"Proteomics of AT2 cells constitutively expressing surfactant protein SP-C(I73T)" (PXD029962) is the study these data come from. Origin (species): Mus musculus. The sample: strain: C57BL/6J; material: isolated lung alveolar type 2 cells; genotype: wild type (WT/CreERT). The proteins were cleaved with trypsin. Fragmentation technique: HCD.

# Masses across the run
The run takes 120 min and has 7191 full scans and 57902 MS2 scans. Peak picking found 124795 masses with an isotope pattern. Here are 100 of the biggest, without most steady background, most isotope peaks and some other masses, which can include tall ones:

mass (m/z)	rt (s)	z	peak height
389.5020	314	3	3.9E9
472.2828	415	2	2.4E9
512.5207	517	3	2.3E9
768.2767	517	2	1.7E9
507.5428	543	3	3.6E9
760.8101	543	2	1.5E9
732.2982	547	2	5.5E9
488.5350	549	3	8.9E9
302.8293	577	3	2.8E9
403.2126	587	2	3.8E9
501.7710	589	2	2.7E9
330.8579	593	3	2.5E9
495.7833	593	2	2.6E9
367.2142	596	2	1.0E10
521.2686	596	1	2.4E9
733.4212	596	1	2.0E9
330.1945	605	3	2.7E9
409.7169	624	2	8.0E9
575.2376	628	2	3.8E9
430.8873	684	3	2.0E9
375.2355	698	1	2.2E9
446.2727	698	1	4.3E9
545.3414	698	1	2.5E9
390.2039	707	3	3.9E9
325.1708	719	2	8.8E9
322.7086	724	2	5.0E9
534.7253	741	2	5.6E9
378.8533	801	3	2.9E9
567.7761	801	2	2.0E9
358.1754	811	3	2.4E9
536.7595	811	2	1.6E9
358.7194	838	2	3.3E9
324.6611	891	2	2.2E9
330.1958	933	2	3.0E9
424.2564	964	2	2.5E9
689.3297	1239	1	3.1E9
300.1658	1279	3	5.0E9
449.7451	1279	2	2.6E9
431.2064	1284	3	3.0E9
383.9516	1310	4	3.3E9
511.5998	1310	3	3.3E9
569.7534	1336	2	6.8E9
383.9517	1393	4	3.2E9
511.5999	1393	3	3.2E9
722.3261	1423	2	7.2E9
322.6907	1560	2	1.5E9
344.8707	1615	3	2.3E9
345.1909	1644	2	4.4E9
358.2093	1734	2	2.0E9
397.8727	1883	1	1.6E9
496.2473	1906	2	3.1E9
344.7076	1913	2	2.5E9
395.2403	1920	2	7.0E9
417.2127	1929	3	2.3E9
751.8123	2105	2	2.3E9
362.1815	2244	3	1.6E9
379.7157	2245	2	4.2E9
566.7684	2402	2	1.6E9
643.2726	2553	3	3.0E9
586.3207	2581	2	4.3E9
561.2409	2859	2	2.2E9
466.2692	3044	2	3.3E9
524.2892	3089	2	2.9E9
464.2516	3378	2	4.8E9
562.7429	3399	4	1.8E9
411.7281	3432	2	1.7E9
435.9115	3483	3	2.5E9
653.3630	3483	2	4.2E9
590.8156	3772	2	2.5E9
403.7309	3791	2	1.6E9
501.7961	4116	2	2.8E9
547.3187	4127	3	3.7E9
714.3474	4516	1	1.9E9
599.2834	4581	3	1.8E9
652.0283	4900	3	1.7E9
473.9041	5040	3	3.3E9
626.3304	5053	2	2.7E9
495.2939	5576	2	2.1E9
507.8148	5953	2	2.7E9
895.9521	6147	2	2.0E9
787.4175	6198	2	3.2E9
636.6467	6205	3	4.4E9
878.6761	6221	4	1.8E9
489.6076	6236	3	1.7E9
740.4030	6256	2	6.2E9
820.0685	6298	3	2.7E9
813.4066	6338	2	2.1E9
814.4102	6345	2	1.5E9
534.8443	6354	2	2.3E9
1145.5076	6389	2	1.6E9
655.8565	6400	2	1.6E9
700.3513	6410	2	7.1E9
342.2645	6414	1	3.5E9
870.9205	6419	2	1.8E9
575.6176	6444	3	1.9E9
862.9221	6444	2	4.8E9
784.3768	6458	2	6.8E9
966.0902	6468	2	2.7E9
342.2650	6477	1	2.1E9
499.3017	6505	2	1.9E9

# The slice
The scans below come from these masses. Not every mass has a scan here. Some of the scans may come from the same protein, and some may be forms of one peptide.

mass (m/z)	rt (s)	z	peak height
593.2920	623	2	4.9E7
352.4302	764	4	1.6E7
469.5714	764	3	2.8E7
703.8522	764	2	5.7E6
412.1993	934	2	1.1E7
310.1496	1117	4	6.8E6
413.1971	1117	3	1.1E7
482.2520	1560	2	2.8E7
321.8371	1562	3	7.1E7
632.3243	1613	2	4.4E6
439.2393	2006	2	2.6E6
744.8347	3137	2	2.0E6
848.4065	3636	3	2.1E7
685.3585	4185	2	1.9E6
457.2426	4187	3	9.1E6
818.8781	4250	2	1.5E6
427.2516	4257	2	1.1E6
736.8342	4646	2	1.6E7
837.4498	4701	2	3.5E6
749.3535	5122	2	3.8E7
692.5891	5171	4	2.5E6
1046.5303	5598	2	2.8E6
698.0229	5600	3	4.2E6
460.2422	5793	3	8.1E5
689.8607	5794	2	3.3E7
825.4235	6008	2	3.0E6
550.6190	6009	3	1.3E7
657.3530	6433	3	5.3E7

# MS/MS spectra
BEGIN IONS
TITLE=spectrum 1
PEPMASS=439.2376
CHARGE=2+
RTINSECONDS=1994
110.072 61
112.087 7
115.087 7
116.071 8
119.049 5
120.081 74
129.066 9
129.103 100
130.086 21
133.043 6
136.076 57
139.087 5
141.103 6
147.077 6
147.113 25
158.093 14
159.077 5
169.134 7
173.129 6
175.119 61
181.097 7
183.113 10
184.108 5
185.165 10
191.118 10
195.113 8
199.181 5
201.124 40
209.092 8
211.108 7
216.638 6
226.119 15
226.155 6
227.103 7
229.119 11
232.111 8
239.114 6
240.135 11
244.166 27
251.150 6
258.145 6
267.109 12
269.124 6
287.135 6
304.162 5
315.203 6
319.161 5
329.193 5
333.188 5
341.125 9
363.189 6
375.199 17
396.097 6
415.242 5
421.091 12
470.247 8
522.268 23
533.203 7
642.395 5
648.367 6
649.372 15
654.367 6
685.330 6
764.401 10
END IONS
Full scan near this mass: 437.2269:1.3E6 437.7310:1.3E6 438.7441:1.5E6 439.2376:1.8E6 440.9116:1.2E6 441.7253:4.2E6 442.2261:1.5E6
Match: none found

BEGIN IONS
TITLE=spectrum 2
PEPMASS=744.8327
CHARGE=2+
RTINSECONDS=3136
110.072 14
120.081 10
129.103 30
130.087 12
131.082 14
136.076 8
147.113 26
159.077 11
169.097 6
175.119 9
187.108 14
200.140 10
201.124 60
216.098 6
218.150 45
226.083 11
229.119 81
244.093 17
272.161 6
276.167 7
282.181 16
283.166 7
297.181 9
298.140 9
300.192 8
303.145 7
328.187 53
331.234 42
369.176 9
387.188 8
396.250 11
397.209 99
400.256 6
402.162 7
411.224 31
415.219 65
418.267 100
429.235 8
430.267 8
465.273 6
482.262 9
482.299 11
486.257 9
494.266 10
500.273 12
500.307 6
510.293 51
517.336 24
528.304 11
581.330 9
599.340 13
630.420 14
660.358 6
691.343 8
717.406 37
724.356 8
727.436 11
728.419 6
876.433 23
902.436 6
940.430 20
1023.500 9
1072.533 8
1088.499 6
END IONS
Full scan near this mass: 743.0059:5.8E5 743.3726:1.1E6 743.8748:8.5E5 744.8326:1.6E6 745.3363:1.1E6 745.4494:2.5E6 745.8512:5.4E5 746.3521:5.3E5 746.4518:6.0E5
Match: SANEFSETESM[Oxidation]LK
How sure: 0.90
Protein: Leukotriene A-4 hydrolase (Lta4h, P24527)
Explained peaks:
147.113 → y(1)
494.266 → y(4)
724.356 → y(6)
940.430 → y(8)
159.077 → b(2)
402.162 → b(4)
129.103 → y(1)-H2O
130.087 → y(1)-NH3
430.267 → y(4)-CH4SO
660.358 → y(6)-CH4SO
876.433 → y(8)-CH4SO
1023.500 → y(9)-CH4SO
131.082 → a(2)
120.081 → imm F

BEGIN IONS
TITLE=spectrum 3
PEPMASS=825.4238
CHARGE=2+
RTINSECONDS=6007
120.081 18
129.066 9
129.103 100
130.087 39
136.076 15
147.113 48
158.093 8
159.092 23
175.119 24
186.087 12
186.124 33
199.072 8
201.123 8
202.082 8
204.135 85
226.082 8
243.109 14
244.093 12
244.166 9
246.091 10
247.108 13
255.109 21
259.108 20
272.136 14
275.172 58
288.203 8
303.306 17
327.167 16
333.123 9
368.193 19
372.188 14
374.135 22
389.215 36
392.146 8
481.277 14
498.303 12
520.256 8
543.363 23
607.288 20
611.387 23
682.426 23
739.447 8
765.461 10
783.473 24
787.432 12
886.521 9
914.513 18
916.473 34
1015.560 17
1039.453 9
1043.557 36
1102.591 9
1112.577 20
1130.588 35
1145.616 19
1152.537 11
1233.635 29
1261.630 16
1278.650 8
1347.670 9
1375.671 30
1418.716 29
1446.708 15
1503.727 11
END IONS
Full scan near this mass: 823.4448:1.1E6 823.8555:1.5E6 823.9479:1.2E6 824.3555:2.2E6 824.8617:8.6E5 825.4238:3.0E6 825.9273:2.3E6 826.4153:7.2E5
Match: DRLLLATMESMNAGK
How sure: 0.99
Protein: Aldehyde dehydrogenase, cytosolic 1 (Aldh1a7, O35945)
Explained peaks:
147.113 → y(1)
204.135 → y(2)
275.172 → y(3)
389.215 → y(4)
520.256 → y(5)
607.288 → y(6)
1039.453 → y(10)
1152.537 → y(11)
272.136 → b(2)
498.303 → b(4)
611.387 → b(5)
682.426 → b(6)
783.473 → b(7)
914.513 → b(8)
1043.557 → b(9)
1130.588 → b(10)
1261.630 → b(11)
1375.671 → b(12)
1446.708 → b(13)
1503.727 → b(14)
129.103 → y(1)-H2O
130.087 → y(1)-NH3
186.124 → y(2)-H2O
372.188 → y(4)-NH3
255.109 → b(2)-NH3
368.193 → b(3)-NH3
481.277 → b(4)-NH3
765.461 → b(7)-H2O
1112.577 → b(10)-H2O
886.521 → a(8)
1015.560 → a(9)
1102.591 → a(10)
1233.635 → a(11)
1347.670 → a(12)
1418.716 → a(13)
129.066 → int(AG)
158.093 → int(NA-CO)
186.087 → int(NA)
243.109 → int(NAG)
246.091 → int(MN)
333.123 → int(SMN)

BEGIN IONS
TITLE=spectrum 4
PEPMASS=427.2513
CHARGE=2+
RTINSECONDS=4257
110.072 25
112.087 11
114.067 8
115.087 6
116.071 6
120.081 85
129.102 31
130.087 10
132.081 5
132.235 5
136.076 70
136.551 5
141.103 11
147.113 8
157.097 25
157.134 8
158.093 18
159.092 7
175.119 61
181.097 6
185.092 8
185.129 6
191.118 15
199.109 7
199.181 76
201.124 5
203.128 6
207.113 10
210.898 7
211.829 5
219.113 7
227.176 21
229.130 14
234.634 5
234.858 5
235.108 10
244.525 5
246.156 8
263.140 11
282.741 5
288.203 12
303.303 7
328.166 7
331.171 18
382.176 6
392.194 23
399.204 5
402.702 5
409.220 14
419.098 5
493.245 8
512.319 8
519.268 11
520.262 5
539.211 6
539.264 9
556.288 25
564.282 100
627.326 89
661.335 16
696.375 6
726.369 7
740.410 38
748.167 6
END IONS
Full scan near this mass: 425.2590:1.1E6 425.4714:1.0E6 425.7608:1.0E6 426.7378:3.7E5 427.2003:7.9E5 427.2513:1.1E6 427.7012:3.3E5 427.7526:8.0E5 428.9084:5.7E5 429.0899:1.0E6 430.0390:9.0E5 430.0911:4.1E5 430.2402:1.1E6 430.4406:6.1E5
Match: ILAFYAR
How sure: 0.99
Protein: Apoptosis facilitator Bcl-2-like protein 14 (Bcl2l14, Q9CPT0)
Explained peaks:
175.119 → y(1)
246.156 → y(2)
409.220 → y(3)
556.288 → y(4)
627.326 → y(5)
740.410 → y(6)
227.176 → b(2)
158.093 → y(1)-NH3
229.130 → y(2)-NH3
392.194 → y(3)-NH3
539.264 → y(4)-NH3
199.181 → a(2)
157.134 → int(LA-CO)
185.129 → int(LA)
191.118 → int(AF-CO)
207.113 → int(YA-CO)
219.113 → int(AF)
235.108 → int(YA)
382.176 → int(AFY)
112.087 → imm R-NH3
120.081 → imm F
136.076 → imm Y

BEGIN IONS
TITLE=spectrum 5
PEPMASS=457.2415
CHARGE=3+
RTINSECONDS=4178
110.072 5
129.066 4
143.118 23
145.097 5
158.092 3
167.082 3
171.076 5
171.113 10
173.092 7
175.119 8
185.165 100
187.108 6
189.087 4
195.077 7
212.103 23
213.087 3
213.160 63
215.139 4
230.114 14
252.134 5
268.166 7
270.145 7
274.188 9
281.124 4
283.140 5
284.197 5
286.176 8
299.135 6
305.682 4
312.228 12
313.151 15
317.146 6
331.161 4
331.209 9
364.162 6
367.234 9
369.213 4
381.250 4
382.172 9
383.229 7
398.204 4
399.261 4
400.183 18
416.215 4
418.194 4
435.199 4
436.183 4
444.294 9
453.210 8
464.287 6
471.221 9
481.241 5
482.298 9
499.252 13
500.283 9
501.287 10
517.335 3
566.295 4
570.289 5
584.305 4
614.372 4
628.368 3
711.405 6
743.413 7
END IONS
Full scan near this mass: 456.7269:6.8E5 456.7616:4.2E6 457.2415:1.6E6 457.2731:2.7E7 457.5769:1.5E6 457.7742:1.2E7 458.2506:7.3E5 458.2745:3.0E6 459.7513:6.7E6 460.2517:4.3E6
Match: ASMHPVTAMLVGR
How sure: 0.90
Protein: Leukotriene A-4 hydrolase (Lta4h, P24527)
Explained peaks:
175.119 → y(1)
331.209 → y(3)
444.294 → y(4)
158.092 → y(1)-NH3
110.072 → imm H

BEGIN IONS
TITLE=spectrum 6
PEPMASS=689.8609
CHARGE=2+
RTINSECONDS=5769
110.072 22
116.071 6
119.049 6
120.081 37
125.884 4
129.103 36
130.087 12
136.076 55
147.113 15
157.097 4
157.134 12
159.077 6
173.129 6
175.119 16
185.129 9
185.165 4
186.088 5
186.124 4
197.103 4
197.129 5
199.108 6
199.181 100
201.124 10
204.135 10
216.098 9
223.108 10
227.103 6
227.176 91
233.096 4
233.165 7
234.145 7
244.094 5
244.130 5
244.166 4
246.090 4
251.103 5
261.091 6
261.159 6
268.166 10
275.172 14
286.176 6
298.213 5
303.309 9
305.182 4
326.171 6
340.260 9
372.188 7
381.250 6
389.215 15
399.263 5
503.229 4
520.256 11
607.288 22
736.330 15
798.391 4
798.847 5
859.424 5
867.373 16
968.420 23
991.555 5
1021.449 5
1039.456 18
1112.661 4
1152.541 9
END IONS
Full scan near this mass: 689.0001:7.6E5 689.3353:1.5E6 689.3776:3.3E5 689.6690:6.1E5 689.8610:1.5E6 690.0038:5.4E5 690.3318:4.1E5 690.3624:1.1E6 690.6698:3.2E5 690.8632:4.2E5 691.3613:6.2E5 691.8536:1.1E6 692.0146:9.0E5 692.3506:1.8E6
Against scan 3, the neutral mass is about 271.13 Da lighter. The peaks in common include that scan's y(1), y(2), y(3), y(4), y(5), y(6), y(10) and y(11). Moved by the same mass: scan 3's b(4) to 227.176 (b(2) here), b(5) to 340.260 (b(3) here).
Match: LLLATMESMNAGK
How sure: 0.99
Protein: Aldehyde dehydrogenase, cytosolic 1 (Aldh1a7, O35945)
Explained peaks:
147.113 → y(1)
204.135 → y(2)
275.172 → y(3)
389.215 → y(4)
520.256 → y(5)
607.288 → y(6)
736.330 → y(7)
867.373 → y(8)
968.420 → y(9)
1039.456 → y(10)
1152.541 → y(11)
227.176 → b(2)
340.260 → b(3)
129.103 → y(1)-H2O
130.087 → y(1)-NH3
186.124 → y(2)-H2O
372.188 → y(4)-NH3
503.229 → y(5)-NH3
1021.449 → y(10)-H2O
199.181 → a(2)
157.134 → int(LA-CO)
185.129 → int(LA)
186.088 → int(NA)
233.096 → int(TM)
246.090 → int(MN)
261.091 → int(ME)
268.166 → int(LAT-H2O)
286.176 → int(LAT)
298.213 → int(LLA)
399.263 → int(LLAT)

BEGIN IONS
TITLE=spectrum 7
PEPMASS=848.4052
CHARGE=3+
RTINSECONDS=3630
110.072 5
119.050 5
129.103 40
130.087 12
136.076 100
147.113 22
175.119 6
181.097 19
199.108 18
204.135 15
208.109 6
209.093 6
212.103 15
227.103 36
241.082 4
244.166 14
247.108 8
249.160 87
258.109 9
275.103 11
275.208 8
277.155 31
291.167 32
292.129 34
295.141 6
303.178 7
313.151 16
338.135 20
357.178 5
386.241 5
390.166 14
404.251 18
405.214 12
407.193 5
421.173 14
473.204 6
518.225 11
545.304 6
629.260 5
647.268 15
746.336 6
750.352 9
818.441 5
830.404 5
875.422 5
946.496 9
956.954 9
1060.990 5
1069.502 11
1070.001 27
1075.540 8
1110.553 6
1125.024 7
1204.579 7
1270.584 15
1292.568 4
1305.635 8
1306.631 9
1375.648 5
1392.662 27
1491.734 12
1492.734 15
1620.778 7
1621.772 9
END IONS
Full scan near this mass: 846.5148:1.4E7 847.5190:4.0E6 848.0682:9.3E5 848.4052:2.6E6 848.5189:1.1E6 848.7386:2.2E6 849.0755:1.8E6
Match: LYQPEYQEVSTEEQREEISGK picked at isotope +1
How sure: 0.75
Also possible: LYQPEYQ[Deamidated]EVSTEEQREEISGK [0.15]
Protein: Hypoxia up-regulated protein 1 (Hyou1, Q9JKR6)
Explained peaks (first sequence):
147.113 → y(1)
204.135 → y(2)
291.167 → y(3)
404.251 → y(4)
818.441 → y(7)
946.496 → y(8)
1075.540 → y(9)
1204.579 → y(10)
1305.635 → y(11)
1392.662 → y(12)
1491.734 → y(13)
1620.778 → y(14)
1069.502 → y(18)^2
277.155 → b(2)
405.214 → b(3)
129.103 → y(1)-H2O
130.087 → y(1)-NH3
386.241 → y(4)-H2O
1375.648 → y(12)-NH3
1125.024 → y(19)-NH3^2
249.160 → a(2)
199.108 → int(PE-CO)
209.093 → int(PE-H2O)
227.103 → int(PE)
258.109 → int(QE)
292.129 → int(YQ)
357.178 → int(QEV)
390.166 → int(PEY)
421.173 → int(EYQ)
518.225 → int(YQPE)
647.268 → int(PEYQE)
746.336 → int(PEYQEV)
136.076 → imm Y
1070.001 → y(18)^2+i
1306.631 → y(11)+i
1492.734 → y(13)+i
1621.772 → y(14)+i

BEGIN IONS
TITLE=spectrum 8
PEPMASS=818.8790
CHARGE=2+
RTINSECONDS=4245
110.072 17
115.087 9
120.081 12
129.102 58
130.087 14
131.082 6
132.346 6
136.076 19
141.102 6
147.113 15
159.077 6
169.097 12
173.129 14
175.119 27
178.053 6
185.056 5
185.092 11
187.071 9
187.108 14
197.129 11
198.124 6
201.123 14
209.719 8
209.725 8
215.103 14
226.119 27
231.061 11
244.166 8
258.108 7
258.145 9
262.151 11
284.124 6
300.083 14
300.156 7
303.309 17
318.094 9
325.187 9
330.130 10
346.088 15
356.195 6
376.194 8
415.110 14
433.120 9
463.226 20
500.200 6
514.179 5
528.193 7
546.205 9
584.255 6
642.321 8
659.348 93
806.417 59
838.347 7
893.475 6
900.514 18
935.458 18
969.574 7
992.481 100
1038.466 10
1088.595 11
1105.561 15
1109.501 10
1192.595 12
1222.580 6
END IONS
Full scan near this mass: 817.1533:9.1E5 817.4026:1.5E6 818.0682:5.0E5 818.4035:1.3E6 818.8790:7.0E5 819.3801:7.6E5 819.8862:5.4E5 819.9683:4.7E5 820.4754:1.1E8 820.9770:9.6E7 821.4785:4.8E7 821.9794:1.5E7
Match: VDDDSLGEFPVSNSR
How sure: 0.99
Protein: Zinc finger protein ubi-d4 (Dpf2, Q61103)
Explained peaks:
175.119 → y(1)
262.151 → y(2)
376.194 → y(3)
463.226 → y(4)
659.348 → y(6)
806.417 → y(7)
935.458 → y(8)
992.481 → y(9)
1105.561 → y(10)
1192.595 → y(11)
215.103 → b(2)
330.130 → b(3)
642.321 → y(6)-NH3
514.179 → b(5)-H2O
187.108 → a(2)
159.077 → int(GE-CO)
173.129 → int(SL-CO)
187.071 → int(GE)
197.129 → int(PV)
201.123 → int(SL)
231.061 → int(DD)
258.145 → int(SLG)
300.083 → int(DDS-H2O)
300.156 → int(LGE)
318.094 → int(DDS)
346.088 → int(DDD)
433.120 → int(DDDS)
120.081 → imm F

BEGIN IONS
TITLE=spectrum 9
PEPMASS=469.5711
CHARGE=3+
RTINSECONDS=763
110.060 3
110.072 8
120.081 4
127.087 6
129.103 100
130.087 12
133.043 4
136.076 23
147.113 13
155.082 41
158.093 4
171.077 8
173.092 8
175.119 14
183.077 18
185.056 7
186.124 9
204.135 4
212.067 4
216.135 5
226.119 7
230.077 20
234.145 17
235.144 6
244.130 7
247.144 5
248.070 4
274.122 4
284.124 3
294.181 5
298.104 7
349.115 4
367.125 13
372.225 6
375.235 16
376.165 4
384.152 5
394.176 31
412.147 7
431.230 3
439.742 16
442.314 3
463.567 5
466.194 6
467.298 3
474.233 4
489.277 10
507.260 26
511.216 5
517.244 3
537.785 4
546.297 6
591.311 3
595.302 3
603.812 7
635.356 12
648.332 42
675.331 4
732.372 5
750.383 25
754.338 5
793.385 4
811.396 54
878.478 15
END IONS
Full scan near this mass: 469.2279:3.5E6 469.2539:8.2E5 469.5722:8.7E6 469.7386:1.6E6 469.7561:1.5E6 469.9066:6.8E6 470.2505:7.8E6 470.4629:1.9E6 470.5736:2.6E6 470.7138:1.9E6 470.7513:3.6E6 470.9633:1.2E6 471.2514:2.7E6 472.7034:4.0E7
Match: EADNVKDKLC[Carbamidomethyl]SK
How sure: 0.99
Protein: Protein canopy homolog 2 (Cnpy2, Q9QXT0)
Explained peaks:
147.113 → y(1)
234.145 → y(2)
394.176 → y(3)
507.260 → y(4)
635.356 → y(5)
750.383 → y(6)
878.478 → y(7)
439.742 → y(7)^2
489.277 → y(8)^2
546.297 → y(9)^2
603.812 → y(10)^2
129.103 → y(1)-H2O
130.087 → y(1)-NH3
216.135 → y(2)-H2O
376.165 → y(3)-H2O
732.372 → y(6)-H2O
431.230 → y(7)-NH3^2
537.785 → y(9)-NH3^2
595.302 → y(10)-NH3^2
183.077 → b(2)-H2O
298.104 → b(3)-H2O
412.147 → b(4)-H2O
511.216 → b(5)-H2O
754.338 → b(7)-H2O
173.092 → a(2)
463.567 → precursor-H2O^3
372.225 → int(KDK)
517.244 → int(DKLC[Carbamidomethyl])
133.043 → imm C(cam)

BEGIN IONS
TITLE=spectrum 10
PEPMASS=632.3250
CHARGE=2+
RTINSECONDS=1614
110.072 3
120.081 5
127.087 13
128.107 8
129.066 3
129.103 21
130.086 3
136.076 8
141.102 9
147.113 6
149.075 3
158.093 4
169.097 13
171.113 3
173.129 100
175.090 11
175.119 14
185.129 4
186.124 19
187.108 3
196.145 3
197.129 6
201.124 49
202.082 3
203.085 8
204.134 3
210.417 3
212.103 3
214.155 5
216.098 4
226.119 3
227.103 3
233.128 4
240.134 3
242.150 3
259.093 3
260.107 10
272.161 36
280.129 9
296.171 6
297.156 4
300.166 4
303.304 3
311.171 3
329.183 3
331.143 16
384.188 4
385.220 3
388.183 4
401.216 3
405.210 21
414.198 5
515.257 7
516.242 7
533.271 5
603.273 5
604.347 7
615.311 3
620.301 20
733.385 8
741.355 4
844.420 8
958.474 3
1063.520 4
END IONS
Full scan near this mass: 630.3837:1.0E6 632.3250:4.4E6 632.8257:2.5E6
Match: TVAMQISQK[Carbamidomethyl]NS
How sure: 0.75
Protein: Aldehyde dehydrogenase, cytosolic 1 (Aldh1a7, O35945), if the peptide is right
Explained peaks:
405.210 → y(3)
533.271 → y(4)
620.301 → y(5)
733.385 → y(6)
1063.520 → y(9)
201.124 → b(2)
272.161 → b(3)
202.082 → y(2)-H2O
388.183 → y(3)-NH3
515.257 → y(4)-H2O
516.242 → y(4)-NH3
603.273 → y(5)-NH3
844.420 → y(7)-NH3
173.129 → a(2)
171.113 → int(VA)
175.090 → int(AM-CO)
203.085 → int(AM)
214.155 → int(QI-CO)
216.098 → int(SQ)
242.150 → int(QI)
260.107 → int(MQ)
300.166 → int(K[Carbamidomethyl]N)
311.171 → int(QIS-H2O)
329.183 → int(QIS)
331.143 → int(AMQ)
401.216 → int(SQK[Carbamidomethyl])

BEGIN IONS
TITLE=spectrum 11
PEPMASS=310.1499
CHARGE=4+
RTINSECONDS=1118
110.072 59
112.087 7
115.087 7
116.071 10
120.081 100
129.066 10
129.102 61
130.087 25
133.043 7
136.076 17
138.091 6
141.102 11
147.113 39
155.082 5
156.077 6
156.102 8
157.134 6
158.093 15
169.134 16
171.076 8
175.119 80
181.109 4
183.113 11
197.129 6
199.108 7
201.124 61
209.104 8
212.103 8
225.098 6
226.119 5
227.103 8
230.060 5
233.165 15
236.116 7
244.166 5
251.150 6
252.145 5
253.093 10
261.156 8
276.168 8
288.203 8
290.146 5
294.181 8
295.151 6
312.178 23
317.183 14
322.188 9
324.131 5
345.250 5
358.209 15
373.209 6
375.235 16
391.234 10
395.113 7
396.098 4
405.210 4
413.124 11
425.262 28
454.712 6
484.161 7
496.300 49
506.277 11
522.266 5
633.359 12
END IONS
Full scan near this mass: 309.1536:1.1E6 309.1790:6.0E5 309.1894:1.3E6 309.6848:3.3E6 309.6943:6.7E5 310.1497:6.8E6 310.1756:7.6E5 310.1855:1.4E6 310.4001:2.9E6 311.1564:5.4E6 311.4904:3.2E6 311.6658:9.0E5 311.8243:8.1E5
Match: TDLC[Carbamidomethyl]DHALHR
How sure: 0.99
Protein: Protein canopy homolog 2 (Cnpy2, Q9QXT0)
Explained peaks:
175.119 → y(1)
312.178 → y(2)
425.262 → y(3)
496.300 → y(4)
633.359 → y(5)
317.183 → y(5)^2
454.712 → y(7)^2
158.093 → y(1)-NH3
295.151 → y(2)-NH3
322.188 → int(HAL)
324.131 → int(DHA)
413.124 → int(C[Carbamidomethyl]DH)
484.161 → int(C[Carbamidomethyl]DHA)
110.072 → imm H
112.087 → imm R-NH3
133.043 → imm C(cam)

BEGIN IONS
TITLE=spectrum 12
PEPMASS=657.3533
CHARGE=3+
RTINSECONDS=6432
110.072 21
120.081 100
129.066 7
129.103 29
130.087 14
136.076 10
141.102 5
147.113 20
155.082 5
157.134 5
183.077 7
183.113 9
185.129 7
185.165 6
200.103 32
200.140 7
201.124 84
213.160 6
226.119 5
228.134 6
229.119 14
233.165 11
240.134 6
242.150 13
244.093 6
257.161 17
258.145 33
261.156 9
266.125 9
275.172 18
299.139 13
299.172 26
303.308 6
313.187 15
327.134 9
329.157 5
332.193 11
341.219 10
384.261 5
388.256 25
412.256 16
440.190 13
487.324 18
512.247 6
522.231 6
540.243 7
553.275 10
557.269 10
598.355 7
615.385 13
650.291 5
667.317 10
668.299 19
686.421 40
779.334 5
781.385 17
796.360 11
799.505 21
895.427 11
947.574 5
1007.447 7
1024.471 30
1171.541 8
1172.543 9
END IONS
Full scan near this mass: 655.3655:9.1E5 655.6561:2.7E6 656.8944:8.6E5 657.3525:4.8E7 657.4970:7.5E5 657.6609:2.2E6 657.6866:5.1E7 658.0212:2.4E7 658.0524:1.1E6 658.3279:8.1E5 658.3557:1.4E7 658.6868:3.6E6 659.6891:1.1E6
Match: DLSSHQLNEFLAQVLQK
How sure: 0.99
Protein: Leukotriene A-4 hydrolase (Lta4h, P24527)
Explained peaks:
147.113 → y(1)
275.172 → y(2)
388.256 → y(3)
487.324 → y(4)
615.385 → y(5)
686.421 → y(6)
799.505 → y(7)
229.119 → b(2)
540.243 → b(5)
668.299 → b(6)
781.385 → b(7)
895.427 → b(8)
1024.471 → b(9)
1171.541 → b(10)
129.103 → y(1)-H2O
130.087 → y(1)-NH3
257.161 → y(2)-H2O
258.145 → y(2)-NH3
598.355 → y(5)-NH3
522.231 → b(5)-H2O
650.291 → b(6)-H2O
1007.447 → b(9)-NH3
201.124 → a(2)
512.247 → a(5)
157.134 → int(LA-CO)
185.129 → int(LA)
185.165 → int(VL-CO)
200.103 → int(AQ)
200.140 → int(LN-CO)
213.160 → int(VL)
228.134 → int(LN)
242.150 → int(QL)
244.093 → int(NE)
266.125 → int(HQ)
299.172 → int(AQV)
313.187 → int(LAQ)
341.219 → int(QVL)
412.256 → int(LAQV)
440.190 → int(SSHQ)
110.072 → imm H
120.081 → imm F
1172.543 → b(10)+i

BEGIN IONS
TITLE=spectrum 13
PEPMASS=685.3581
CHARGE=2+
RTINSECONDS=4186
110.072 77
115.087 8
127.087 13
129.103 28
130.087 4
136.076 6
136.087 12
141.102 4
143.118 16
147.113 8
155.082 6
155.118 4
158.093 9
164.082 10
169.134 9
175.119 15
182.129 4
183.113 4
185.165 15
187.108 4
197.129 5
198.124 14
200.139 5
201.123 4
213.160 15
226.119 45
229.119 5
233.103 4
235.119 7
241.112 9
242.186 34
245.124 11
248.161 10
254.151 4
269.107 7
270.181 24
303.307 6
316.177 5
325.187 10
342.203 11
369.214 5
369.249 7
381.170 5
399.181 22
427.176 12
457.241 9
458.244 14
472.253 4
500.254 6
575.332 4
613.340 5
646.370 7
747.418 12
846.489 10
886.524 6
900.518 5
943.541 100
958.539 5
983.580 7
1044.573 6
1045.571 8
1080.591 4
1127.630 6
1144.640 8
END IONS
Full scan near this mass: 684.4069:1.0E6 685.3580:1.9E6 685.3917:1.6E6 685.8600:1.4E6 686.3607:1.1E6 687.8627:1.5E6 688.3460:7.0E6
Match: ASMHPVTAMLVGR
How sure: 0.99
Protein: Leukotriene A-4 hydrolase (Lta4h, P24527)
Explained peaks:
175.119 → y(1)
575.332 → y(5)
646.370 → y(6)
747.418 → y(7)
846.489 → y(8)
943.541 → y(9)
1080.591 → y(10)
427.176 → b(4)
158.093 → y(1)-NH3
399.181 → a(4)
270.181 → int(LVG)
369.214 → int(PVTA)
500.254 → int(PVTAM)
613.340 → int(PVTAML)
110.072 → imm H

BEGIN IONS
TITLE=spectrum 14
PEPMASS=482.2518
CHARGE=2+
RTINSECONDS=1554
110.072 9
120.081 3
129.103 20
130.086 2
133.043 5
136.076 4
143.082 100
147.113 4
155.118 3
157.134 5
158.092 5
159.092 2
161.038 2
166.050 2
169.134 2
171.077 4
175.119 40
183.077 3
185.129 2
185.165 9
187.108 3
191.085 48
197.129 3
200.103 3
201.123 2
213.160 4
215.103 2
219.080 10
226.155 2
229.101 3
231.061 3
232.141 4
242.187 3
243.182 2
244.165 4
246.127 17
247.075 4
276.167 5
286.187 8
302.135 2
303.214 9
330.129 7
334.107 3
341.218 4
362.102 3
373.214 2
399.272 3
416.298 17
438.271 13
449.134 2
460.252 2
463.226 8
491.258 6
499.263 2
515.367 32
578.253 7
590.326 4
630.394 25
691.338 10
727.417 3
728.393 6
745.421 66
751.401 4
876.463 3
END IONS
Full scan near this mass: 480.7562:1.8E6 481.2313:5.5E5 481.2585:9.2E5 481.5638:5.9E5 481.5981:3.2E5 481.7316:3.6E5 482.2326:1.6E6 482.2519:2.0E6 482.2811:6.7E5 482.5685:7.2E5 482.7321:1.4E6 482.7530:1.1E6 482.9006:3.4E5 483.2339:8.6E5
Match: SMDDVIKR
How sure: 0.99
Protein: Aldehyde dehydrogenase, cytosolic 1 (Aldh1a7, O35945)
Explained peaks:
175.119 → y(1)
303.214 → y(2)
416.298 → y(3)
515.367 → y(4)
630.394 → y(5)
745.421 → y(6)
373.214 → y(6)^2
876.463 → y(7)
219.080 → b(2)
334.107 → b(3)
449.134 → b(4)
158.092 → y(1)-NH3
286.187 → y(2)-NH3
399.272 → y(3)-NH3
727.417 → y(6)-H2O
728.393 → y(6)-NH3
191.085 → a(2)
185.165 → int(VI-CO)
187.108 → int(DV-CO)
213.160 → int(VI)
215.103 → int(DV)
231.061 → int(DD)
242.187 → int(IK)
247.075 → int(MD)
330.129 → int(DDV)
362.102 → int(MDD)

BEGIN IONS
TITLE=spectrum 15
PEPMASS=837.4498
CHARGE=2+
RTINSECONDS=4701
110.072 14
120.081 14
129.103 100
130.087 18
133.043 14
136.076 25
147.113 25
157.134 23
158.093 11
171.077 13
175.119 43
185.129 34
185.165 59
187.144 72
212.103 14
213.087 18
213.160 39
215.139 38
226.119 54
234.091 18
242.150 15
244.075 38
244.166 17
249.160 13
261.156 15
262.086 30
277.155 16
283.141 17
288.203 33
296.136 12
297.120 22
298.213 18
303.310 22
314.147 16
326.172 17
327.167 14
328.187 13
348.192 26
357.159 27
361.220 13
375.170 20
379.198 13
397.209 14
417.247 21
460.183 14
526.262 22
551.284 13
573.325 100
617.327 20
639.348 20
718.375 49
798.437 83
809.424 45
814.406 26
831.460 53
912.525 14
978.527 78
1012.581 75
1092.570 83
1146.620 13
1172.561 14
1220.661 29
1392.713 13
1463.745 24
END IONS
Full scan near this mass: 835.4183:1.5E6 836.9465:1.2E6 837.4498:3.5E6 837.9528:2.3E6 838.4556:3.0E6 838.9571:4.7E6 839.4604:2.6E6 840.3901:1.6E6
Match: C[Carbamidomethyl]TLTSVPQTQALLNK
How sure: 0.90
Protein: Protein transport protein Sec24A (Sec24a, Q3U2P1)
Explained peaks:
147.113 → y(1)
261.156 → y(2)
1012.581 → y(9)
262.086 → b(2)
375.170 → b(3)
129.103 → y(1)-H2O
130.087 → y(1)-NH3
244.075 → b(2)-H2O
357.159 → b(3)-H2O
133.043 → a(1)
234.091 → a(2)

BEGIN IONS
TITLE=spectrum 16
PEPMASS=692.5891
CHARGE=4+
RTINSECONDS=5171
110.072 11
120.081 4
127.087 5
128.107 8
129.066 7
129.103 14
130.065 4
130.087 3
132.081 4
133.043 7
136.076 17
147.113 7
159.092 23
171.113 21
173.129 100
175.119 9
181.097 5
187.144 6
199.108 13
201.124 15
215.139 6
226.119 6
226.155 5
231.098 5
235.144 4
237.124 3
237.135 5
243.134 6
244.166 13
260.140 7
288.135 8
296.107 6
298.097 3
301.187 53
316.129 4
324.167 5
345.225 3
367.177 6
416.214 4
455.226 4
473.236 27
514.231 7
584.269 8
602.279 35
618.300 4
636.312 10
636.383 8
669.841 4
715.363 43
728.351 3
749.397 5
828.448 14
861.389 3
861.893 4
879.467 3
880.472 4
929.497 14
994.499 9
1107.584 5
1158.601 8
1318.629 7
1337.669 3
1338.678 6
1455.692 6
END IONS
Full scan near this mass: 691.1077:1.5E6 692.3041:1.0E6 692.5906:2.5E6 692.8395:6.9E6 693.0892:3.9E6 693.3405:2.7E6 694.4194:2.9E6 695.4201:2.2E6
Match: SLPTWENENKIHC[Carbamidomethyl]TQTLLEGDGPK
How sure: 0.99
Protein: Cellular retinoic acid-binding protein 1 (Crabp1, P62965)
Explained peaks:
147.113 → y(1)
244.166 → y(2)
301.187 → y(3)
416.214 → y(4)
473.236 → y(5)
237.124 → y(5)^2
602.279 → y(6)
715.363 → y(7)
828.448 → y(8)
929.497 → y(9)
1158.601 → y(11)
1318.629 → y(12)
1455.692 → y(13)
728.351 → y(13)^2
618.300 → y(21)^4
201.124 → b(2)
129.103 → y(1)-H2O
130.087 → y(1)-NH3
226.155 → y(2)-H2O
455.226 → y(5)-H2O
584.269 → y(6)-H2O
173.129 → a(2)
171.113 → int(PT-CO)
181.097 → int(PT-H2O)
187.144 → int(TL-CO)
199.108 → int(PT)
215.139 → int(TL)
243.134 → int(LE)
260.140 → int(TW-CO)
288.135 → int(TW)
298.097 → int(HC[Carbamidomethyl])
316.129 → int(WE)
514.231 → int(PTWE)
110.072 → imm H
133.043 → imm C(cam)
159.092 → imm W
Probable co-eluting peptide: VHSPSGALEEC[Carbamidomethyl]YVTEIDQDKYAVR/4 at m/z 692.33, with y(1) 175.119, b(2) 237.135, b(3) 324.167, y(3) 345.225, b(7) 636.312, y(5) 636.383, b(8) 749.397, y(7) 879.467, y(8) 994.499, y(9) 1107.584, y(11) 1337.669

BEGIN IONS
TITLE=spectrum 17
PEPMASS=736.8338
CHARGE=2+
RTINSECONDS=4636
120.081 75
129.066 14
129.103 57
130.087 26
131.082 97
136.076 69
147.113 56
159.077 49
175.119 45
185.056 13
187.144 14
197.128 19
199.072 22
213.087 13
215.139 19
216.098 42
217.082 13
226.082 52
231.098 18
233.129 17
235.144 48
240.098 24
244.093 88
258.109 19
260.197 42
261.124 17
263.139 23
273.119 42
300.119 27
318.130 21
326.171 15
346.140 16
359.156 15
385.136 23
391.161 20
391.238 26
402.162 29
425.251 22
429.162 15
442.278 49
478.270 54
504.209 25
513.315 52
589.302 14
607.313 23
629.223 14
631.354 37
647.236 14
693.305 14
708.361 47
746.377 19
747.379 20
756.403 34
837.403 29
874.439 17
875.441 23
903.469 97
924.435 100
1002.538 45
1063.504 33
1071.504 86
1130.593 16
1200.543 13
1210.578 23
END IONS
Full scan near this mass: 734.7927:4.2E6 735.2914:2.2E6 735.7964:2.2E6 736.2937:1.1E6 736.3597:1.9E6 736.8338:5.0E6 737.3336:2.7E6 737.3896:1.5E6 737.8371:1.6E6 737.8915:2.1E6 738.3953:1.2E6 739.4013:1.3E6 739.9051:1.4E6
Compared with scan 2, the neutral mass is about 16.00 Da lighter. Recurring here: that scan's b(2), b(4) and y(1). Shifted by that mass: that scan's y(4) to 478.270, y(6) to 708.361, y(8) to 924.435.
Match: SANEFSETESMLK
How sure: 0.99
Protein: Leukotriene A-4 hydrolase (Lta4h, P24527)
Explained peaks:
147.113 → y(1)
260.197 → y(2)
391.238 → y(3)
478.270 → y(4)
607.313 → y(5)
708.361 → y(6)
837.403 → y(7)
924.435 → y(8)
1071.504 → y(9)
1200.543 → y(10)
159.077 → b(2)
273.119 → b(3)
402.162 → b(4)
129.103 → y(1)-H2O
130.087 → y(1)-NH3
589.302 → y(5)-H2O
385.136 → b(4)-NH3
131.082 → a(2)
300.119 → int(SET-H2O)
318.130 → int(SET)
391.161 → int(NEF)
120.081 → imm F
Probable co-eluting peptide: LTEQVFNEAPGIR/2 at m/z 737.39, with y(1) 175.119, b(2) 215.139, y(4) 442.278, y(5) 513.315, y(7) 756.403, y(8) 903.469, y(9) 1002.538, y(10) 1130.593

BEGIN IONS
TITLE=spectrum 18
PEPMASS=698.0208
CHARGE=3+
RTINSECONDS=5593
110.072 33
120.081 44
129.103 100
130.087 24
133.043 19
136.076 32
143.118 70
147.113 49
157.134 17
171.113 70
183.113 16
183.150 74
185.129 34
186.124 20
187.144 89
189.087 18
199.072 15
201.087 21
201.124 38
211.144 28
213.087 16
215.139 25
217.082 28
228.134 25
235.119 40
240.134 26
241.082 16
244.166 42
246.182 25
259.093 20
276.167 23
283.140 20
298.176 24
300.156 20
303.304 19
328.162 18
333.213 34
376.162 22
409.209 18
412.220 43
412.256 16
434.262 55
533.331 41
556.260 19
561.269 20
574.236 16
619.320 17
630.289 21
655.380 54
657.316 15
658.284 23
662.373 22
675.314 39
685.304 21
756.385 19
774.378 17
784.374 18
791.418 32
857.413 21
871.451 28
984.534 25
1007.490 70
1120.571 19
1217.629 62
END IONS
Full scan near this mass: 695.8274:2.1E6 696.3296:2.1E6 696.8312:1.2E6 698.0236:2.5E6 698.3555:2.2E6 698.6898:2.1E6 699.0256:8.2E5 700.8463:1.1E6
Match: VAEFNNVTPLSEEEVTSVK
How sure: 0.99
Protein: Microtubule-associated protein 4 (Map4, P27546)
Explained peaks:
147.113 → y(1)
246.182 → y(2)
333.213 → y(3)
434.262 → y(4)
533.331 → y(5)
662.373 → y(6)
791.418 → y(7)
1007.490 → y(9)
1120.571 → y(10)
1217.629 → y(11)
171.113 → b(2)
300.156 → b(3)
561.269 → b(5)
675.314 → b(6)
774.378 → b(7)
129.103 → y(1)-H2O
130.087 → y(1)-NH3
658.284 → b(6)-NH3
857.413 → b(8)-H2O
143.118 → a(2)
298.176 → int(VTP)
328.162 → int(NNV)
376.162 → int(FNN)
412.220 → int(NVTP)
556.260 → int(PLSEE)
685.304 → int(PLSEEE)
120.081 → imm F

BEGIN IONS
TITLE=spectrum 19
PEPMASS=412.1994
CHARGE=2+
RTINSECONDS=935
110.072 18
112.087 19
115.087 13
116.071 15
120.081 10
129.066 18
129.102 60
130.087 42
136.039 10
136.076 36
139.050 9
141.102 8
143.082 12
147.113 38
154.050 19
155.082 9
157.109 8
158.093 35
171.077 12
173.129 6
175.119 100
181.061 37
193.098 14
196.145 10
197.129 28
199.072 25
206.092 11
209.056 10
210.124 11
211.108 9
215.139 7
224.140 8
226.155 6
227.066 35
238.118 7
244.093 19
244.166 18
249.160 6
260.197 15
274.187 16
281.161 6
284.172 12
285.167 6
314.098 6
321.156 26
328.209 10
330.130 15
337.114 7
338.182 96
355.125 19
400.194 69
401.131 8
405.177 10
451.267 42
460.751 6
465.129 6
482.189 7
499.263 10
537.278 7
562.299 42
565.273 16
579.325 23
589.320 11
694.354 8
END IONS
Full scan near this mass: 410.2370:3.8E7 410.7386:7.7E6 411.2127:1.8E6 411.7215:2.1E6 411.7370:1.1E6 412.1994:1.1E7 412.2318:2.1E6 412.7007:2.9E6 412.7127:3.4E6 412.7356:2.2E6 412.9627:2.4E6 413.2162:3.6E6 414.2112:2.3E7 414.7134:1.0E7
Match: SM[Oxidation]DDVIK
How sure: 0.90
Protein: Aldehyde dehydrogenase, cytosolic 1 (Aldh1a7, O35945)
Explained peaks:
147.113 → y(1)
260.197 → y(2)
589.320 → y(5)
465.129 → b(4)
129.102 → y(1)-H2O
130.087 → y(1)-NH3
171.077 → b(2)-CH4SO
401.131 → b(4)-CH4SO

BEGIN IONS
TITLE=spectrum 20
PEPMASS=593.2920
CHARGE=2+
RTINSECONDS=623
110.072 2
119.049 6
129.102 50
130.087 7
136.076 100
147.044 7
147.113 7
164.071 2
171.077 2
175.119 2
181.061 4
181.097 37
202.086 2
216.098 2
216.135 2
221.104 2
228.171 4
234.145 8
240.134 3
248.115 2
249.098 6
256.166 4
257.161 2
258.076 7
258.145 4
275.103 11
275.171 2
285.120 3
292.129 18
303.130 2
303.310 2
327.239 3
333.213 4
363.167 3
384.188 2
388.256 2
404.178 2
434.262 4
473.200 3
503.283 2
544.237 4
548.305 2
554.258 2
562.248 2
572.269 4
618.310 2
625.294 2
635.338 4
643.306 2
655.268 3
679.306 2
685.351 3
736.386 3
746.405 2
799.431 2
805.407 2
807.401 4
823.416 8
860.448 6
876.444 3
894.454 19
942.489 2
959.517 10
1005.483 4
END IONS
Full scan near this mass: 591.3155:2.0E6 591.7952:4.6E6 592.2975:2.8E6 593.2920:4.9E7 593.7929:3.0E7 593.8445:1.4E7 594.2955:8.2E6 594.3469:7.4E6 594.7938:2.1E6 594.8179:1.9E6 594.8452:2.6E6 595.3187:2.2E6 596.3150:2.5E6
Match: YQASTSNTVSK
How sure: 0.99
Protein: Caveolae-associated protein 2 (Cavin2, Q63918)
Explained peaks:
147.113 → y(1)
234.145 → y(2)
333.213 → y(3)
434.262 → y(4)
548.305 → y(5)
635.338 → y(6)
736.386 → y(7)
823.416 → y(8)
894.454 → y(9)
292.129 → b(2)
363.167 → b(3)
129.102 → y(1)-H2O
130.087 → y(1)-NH3
216.135 → y(2)-H2O
618.310 → y(6)-NH3
805.407 → y(8)-H2O
876.444 → y(9)-H2O
1005.483 → y(10)-NH3
275.103 → b(2)-NH3
216.098 → int(NT)
285.120 → int(TSN-H2O)
303.130 → int(TSN)
404.178 → int(TSNT)
136.076 → imm Y
Probable co-eluting peptide: VKVNKDDIQK/2 at m/z 593.84, with b(2) 228.171, y(2) 275.171, b(3) 327.239, y(3) 388.256, y(4) 503.283, y(6) 746.405, b(7) 799.431, y(7) 860.448, y(8) 959.517

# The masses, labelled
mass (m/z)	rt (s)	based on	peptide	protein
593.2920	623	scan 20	YQASTSNTVSK	Cavin2
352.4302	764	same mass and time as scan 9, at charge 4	EADNVKDKLC[Carbamidomethyl]SK	Cnpy2
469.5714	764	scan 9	EADNVKDKLC[Carbamidomethyl]SK	Cnpy2
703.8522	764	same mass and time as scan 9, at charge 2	EADNVKDKLC[Carbamidomethyl]SK	Cnpy2
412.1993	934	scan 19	SM[Oxidation]DDVIK	Aldh1a7
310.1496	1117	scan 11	TDLC[Carbamidomethyl]DHALHR	Cnpy2
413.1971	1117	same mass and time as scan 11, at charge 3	TDLC[Carbamidomethyl]DHALHR	Cnpy2
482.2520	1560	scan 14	SMDDVIKR	Aldh1a7
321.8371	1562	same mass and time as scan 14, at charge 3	SMDDVIKR	Aldh1a7
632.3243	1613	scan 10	TVAMQISQK[Carbamidomethyl]NS (uncertain)	Aldh1a7, if the peptide is right
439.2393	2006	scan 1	unlabelled	-
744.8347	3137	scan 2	SANEFSETESM[Oxidation]LK	Lta4h
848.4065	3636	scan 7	LYQPEYQEVSTEEQREEISGK picked at isotope +1 (uncertain)	Hyou1
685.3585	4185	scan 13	ASMHPVTAMLVGR	Lta4h
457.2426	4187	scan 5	ASMHPVTAMLVGR	Lta4h
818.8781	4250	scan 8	VDDDSLGEFPVSNSR	Dpf2
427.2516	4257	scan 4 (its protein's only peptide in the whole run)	ILAFYAR	Bcl2l14 (rests on one peptide)
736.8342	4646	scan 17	SANEFSETESMLK	Lta4h
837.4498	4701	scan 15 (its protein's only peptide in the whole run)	C[Carbamidomethyl]TLTSVPQTQALLNK	Sec24a (rests on one peptide)
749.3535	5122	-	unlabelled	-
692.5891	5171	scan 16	SLPTWENENKIHC[Carbamidomethyl]TQTLLEGDGPK	Crabp1
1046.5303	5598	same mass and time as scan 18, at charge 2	VAEFNNVTPLSEEEVTSVK	Map4
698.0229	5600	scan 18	VAEFNNVTPLSEEEVTSVK	Map4
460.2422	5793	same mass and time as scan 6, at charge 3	LLLATMESMNAGK	Aldh1a7
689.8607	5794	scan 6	LLLATMESMNAGK	Aldh1a7
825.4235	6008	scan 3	DRLLLATMESMNAGK	Aldh1a7
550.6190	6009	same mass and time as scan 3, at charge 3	DRLLLATMESMNAGK	Aldh1a7
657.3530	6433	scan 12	DLSSHQLNEFLAQVLQK	Lta4h

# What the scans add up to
- Scans 2, 5, 12, 13 and 17: 3 peptides of Leukotriene A-4 hydrolase (Lta4h, P24527). These scans cover residues 231-243, 494-510 and 594-606 of its 611 residues.
- Scans 3, 6, 14 and 19: 4 peptides of Aldehyde dehydrogenase, cytosolic 1 (Aldh1a7, O35945). These scans cover residues 99-113 and 413-420 of its 501 residues. Scan 10 may belong here too.
- Scans 9 and 11: 2 peptides of Protein canopy homolog 2 (Cnpy2, Q9QXT0). These scans cover residues 155-166 and 168-177 of its 182 residues.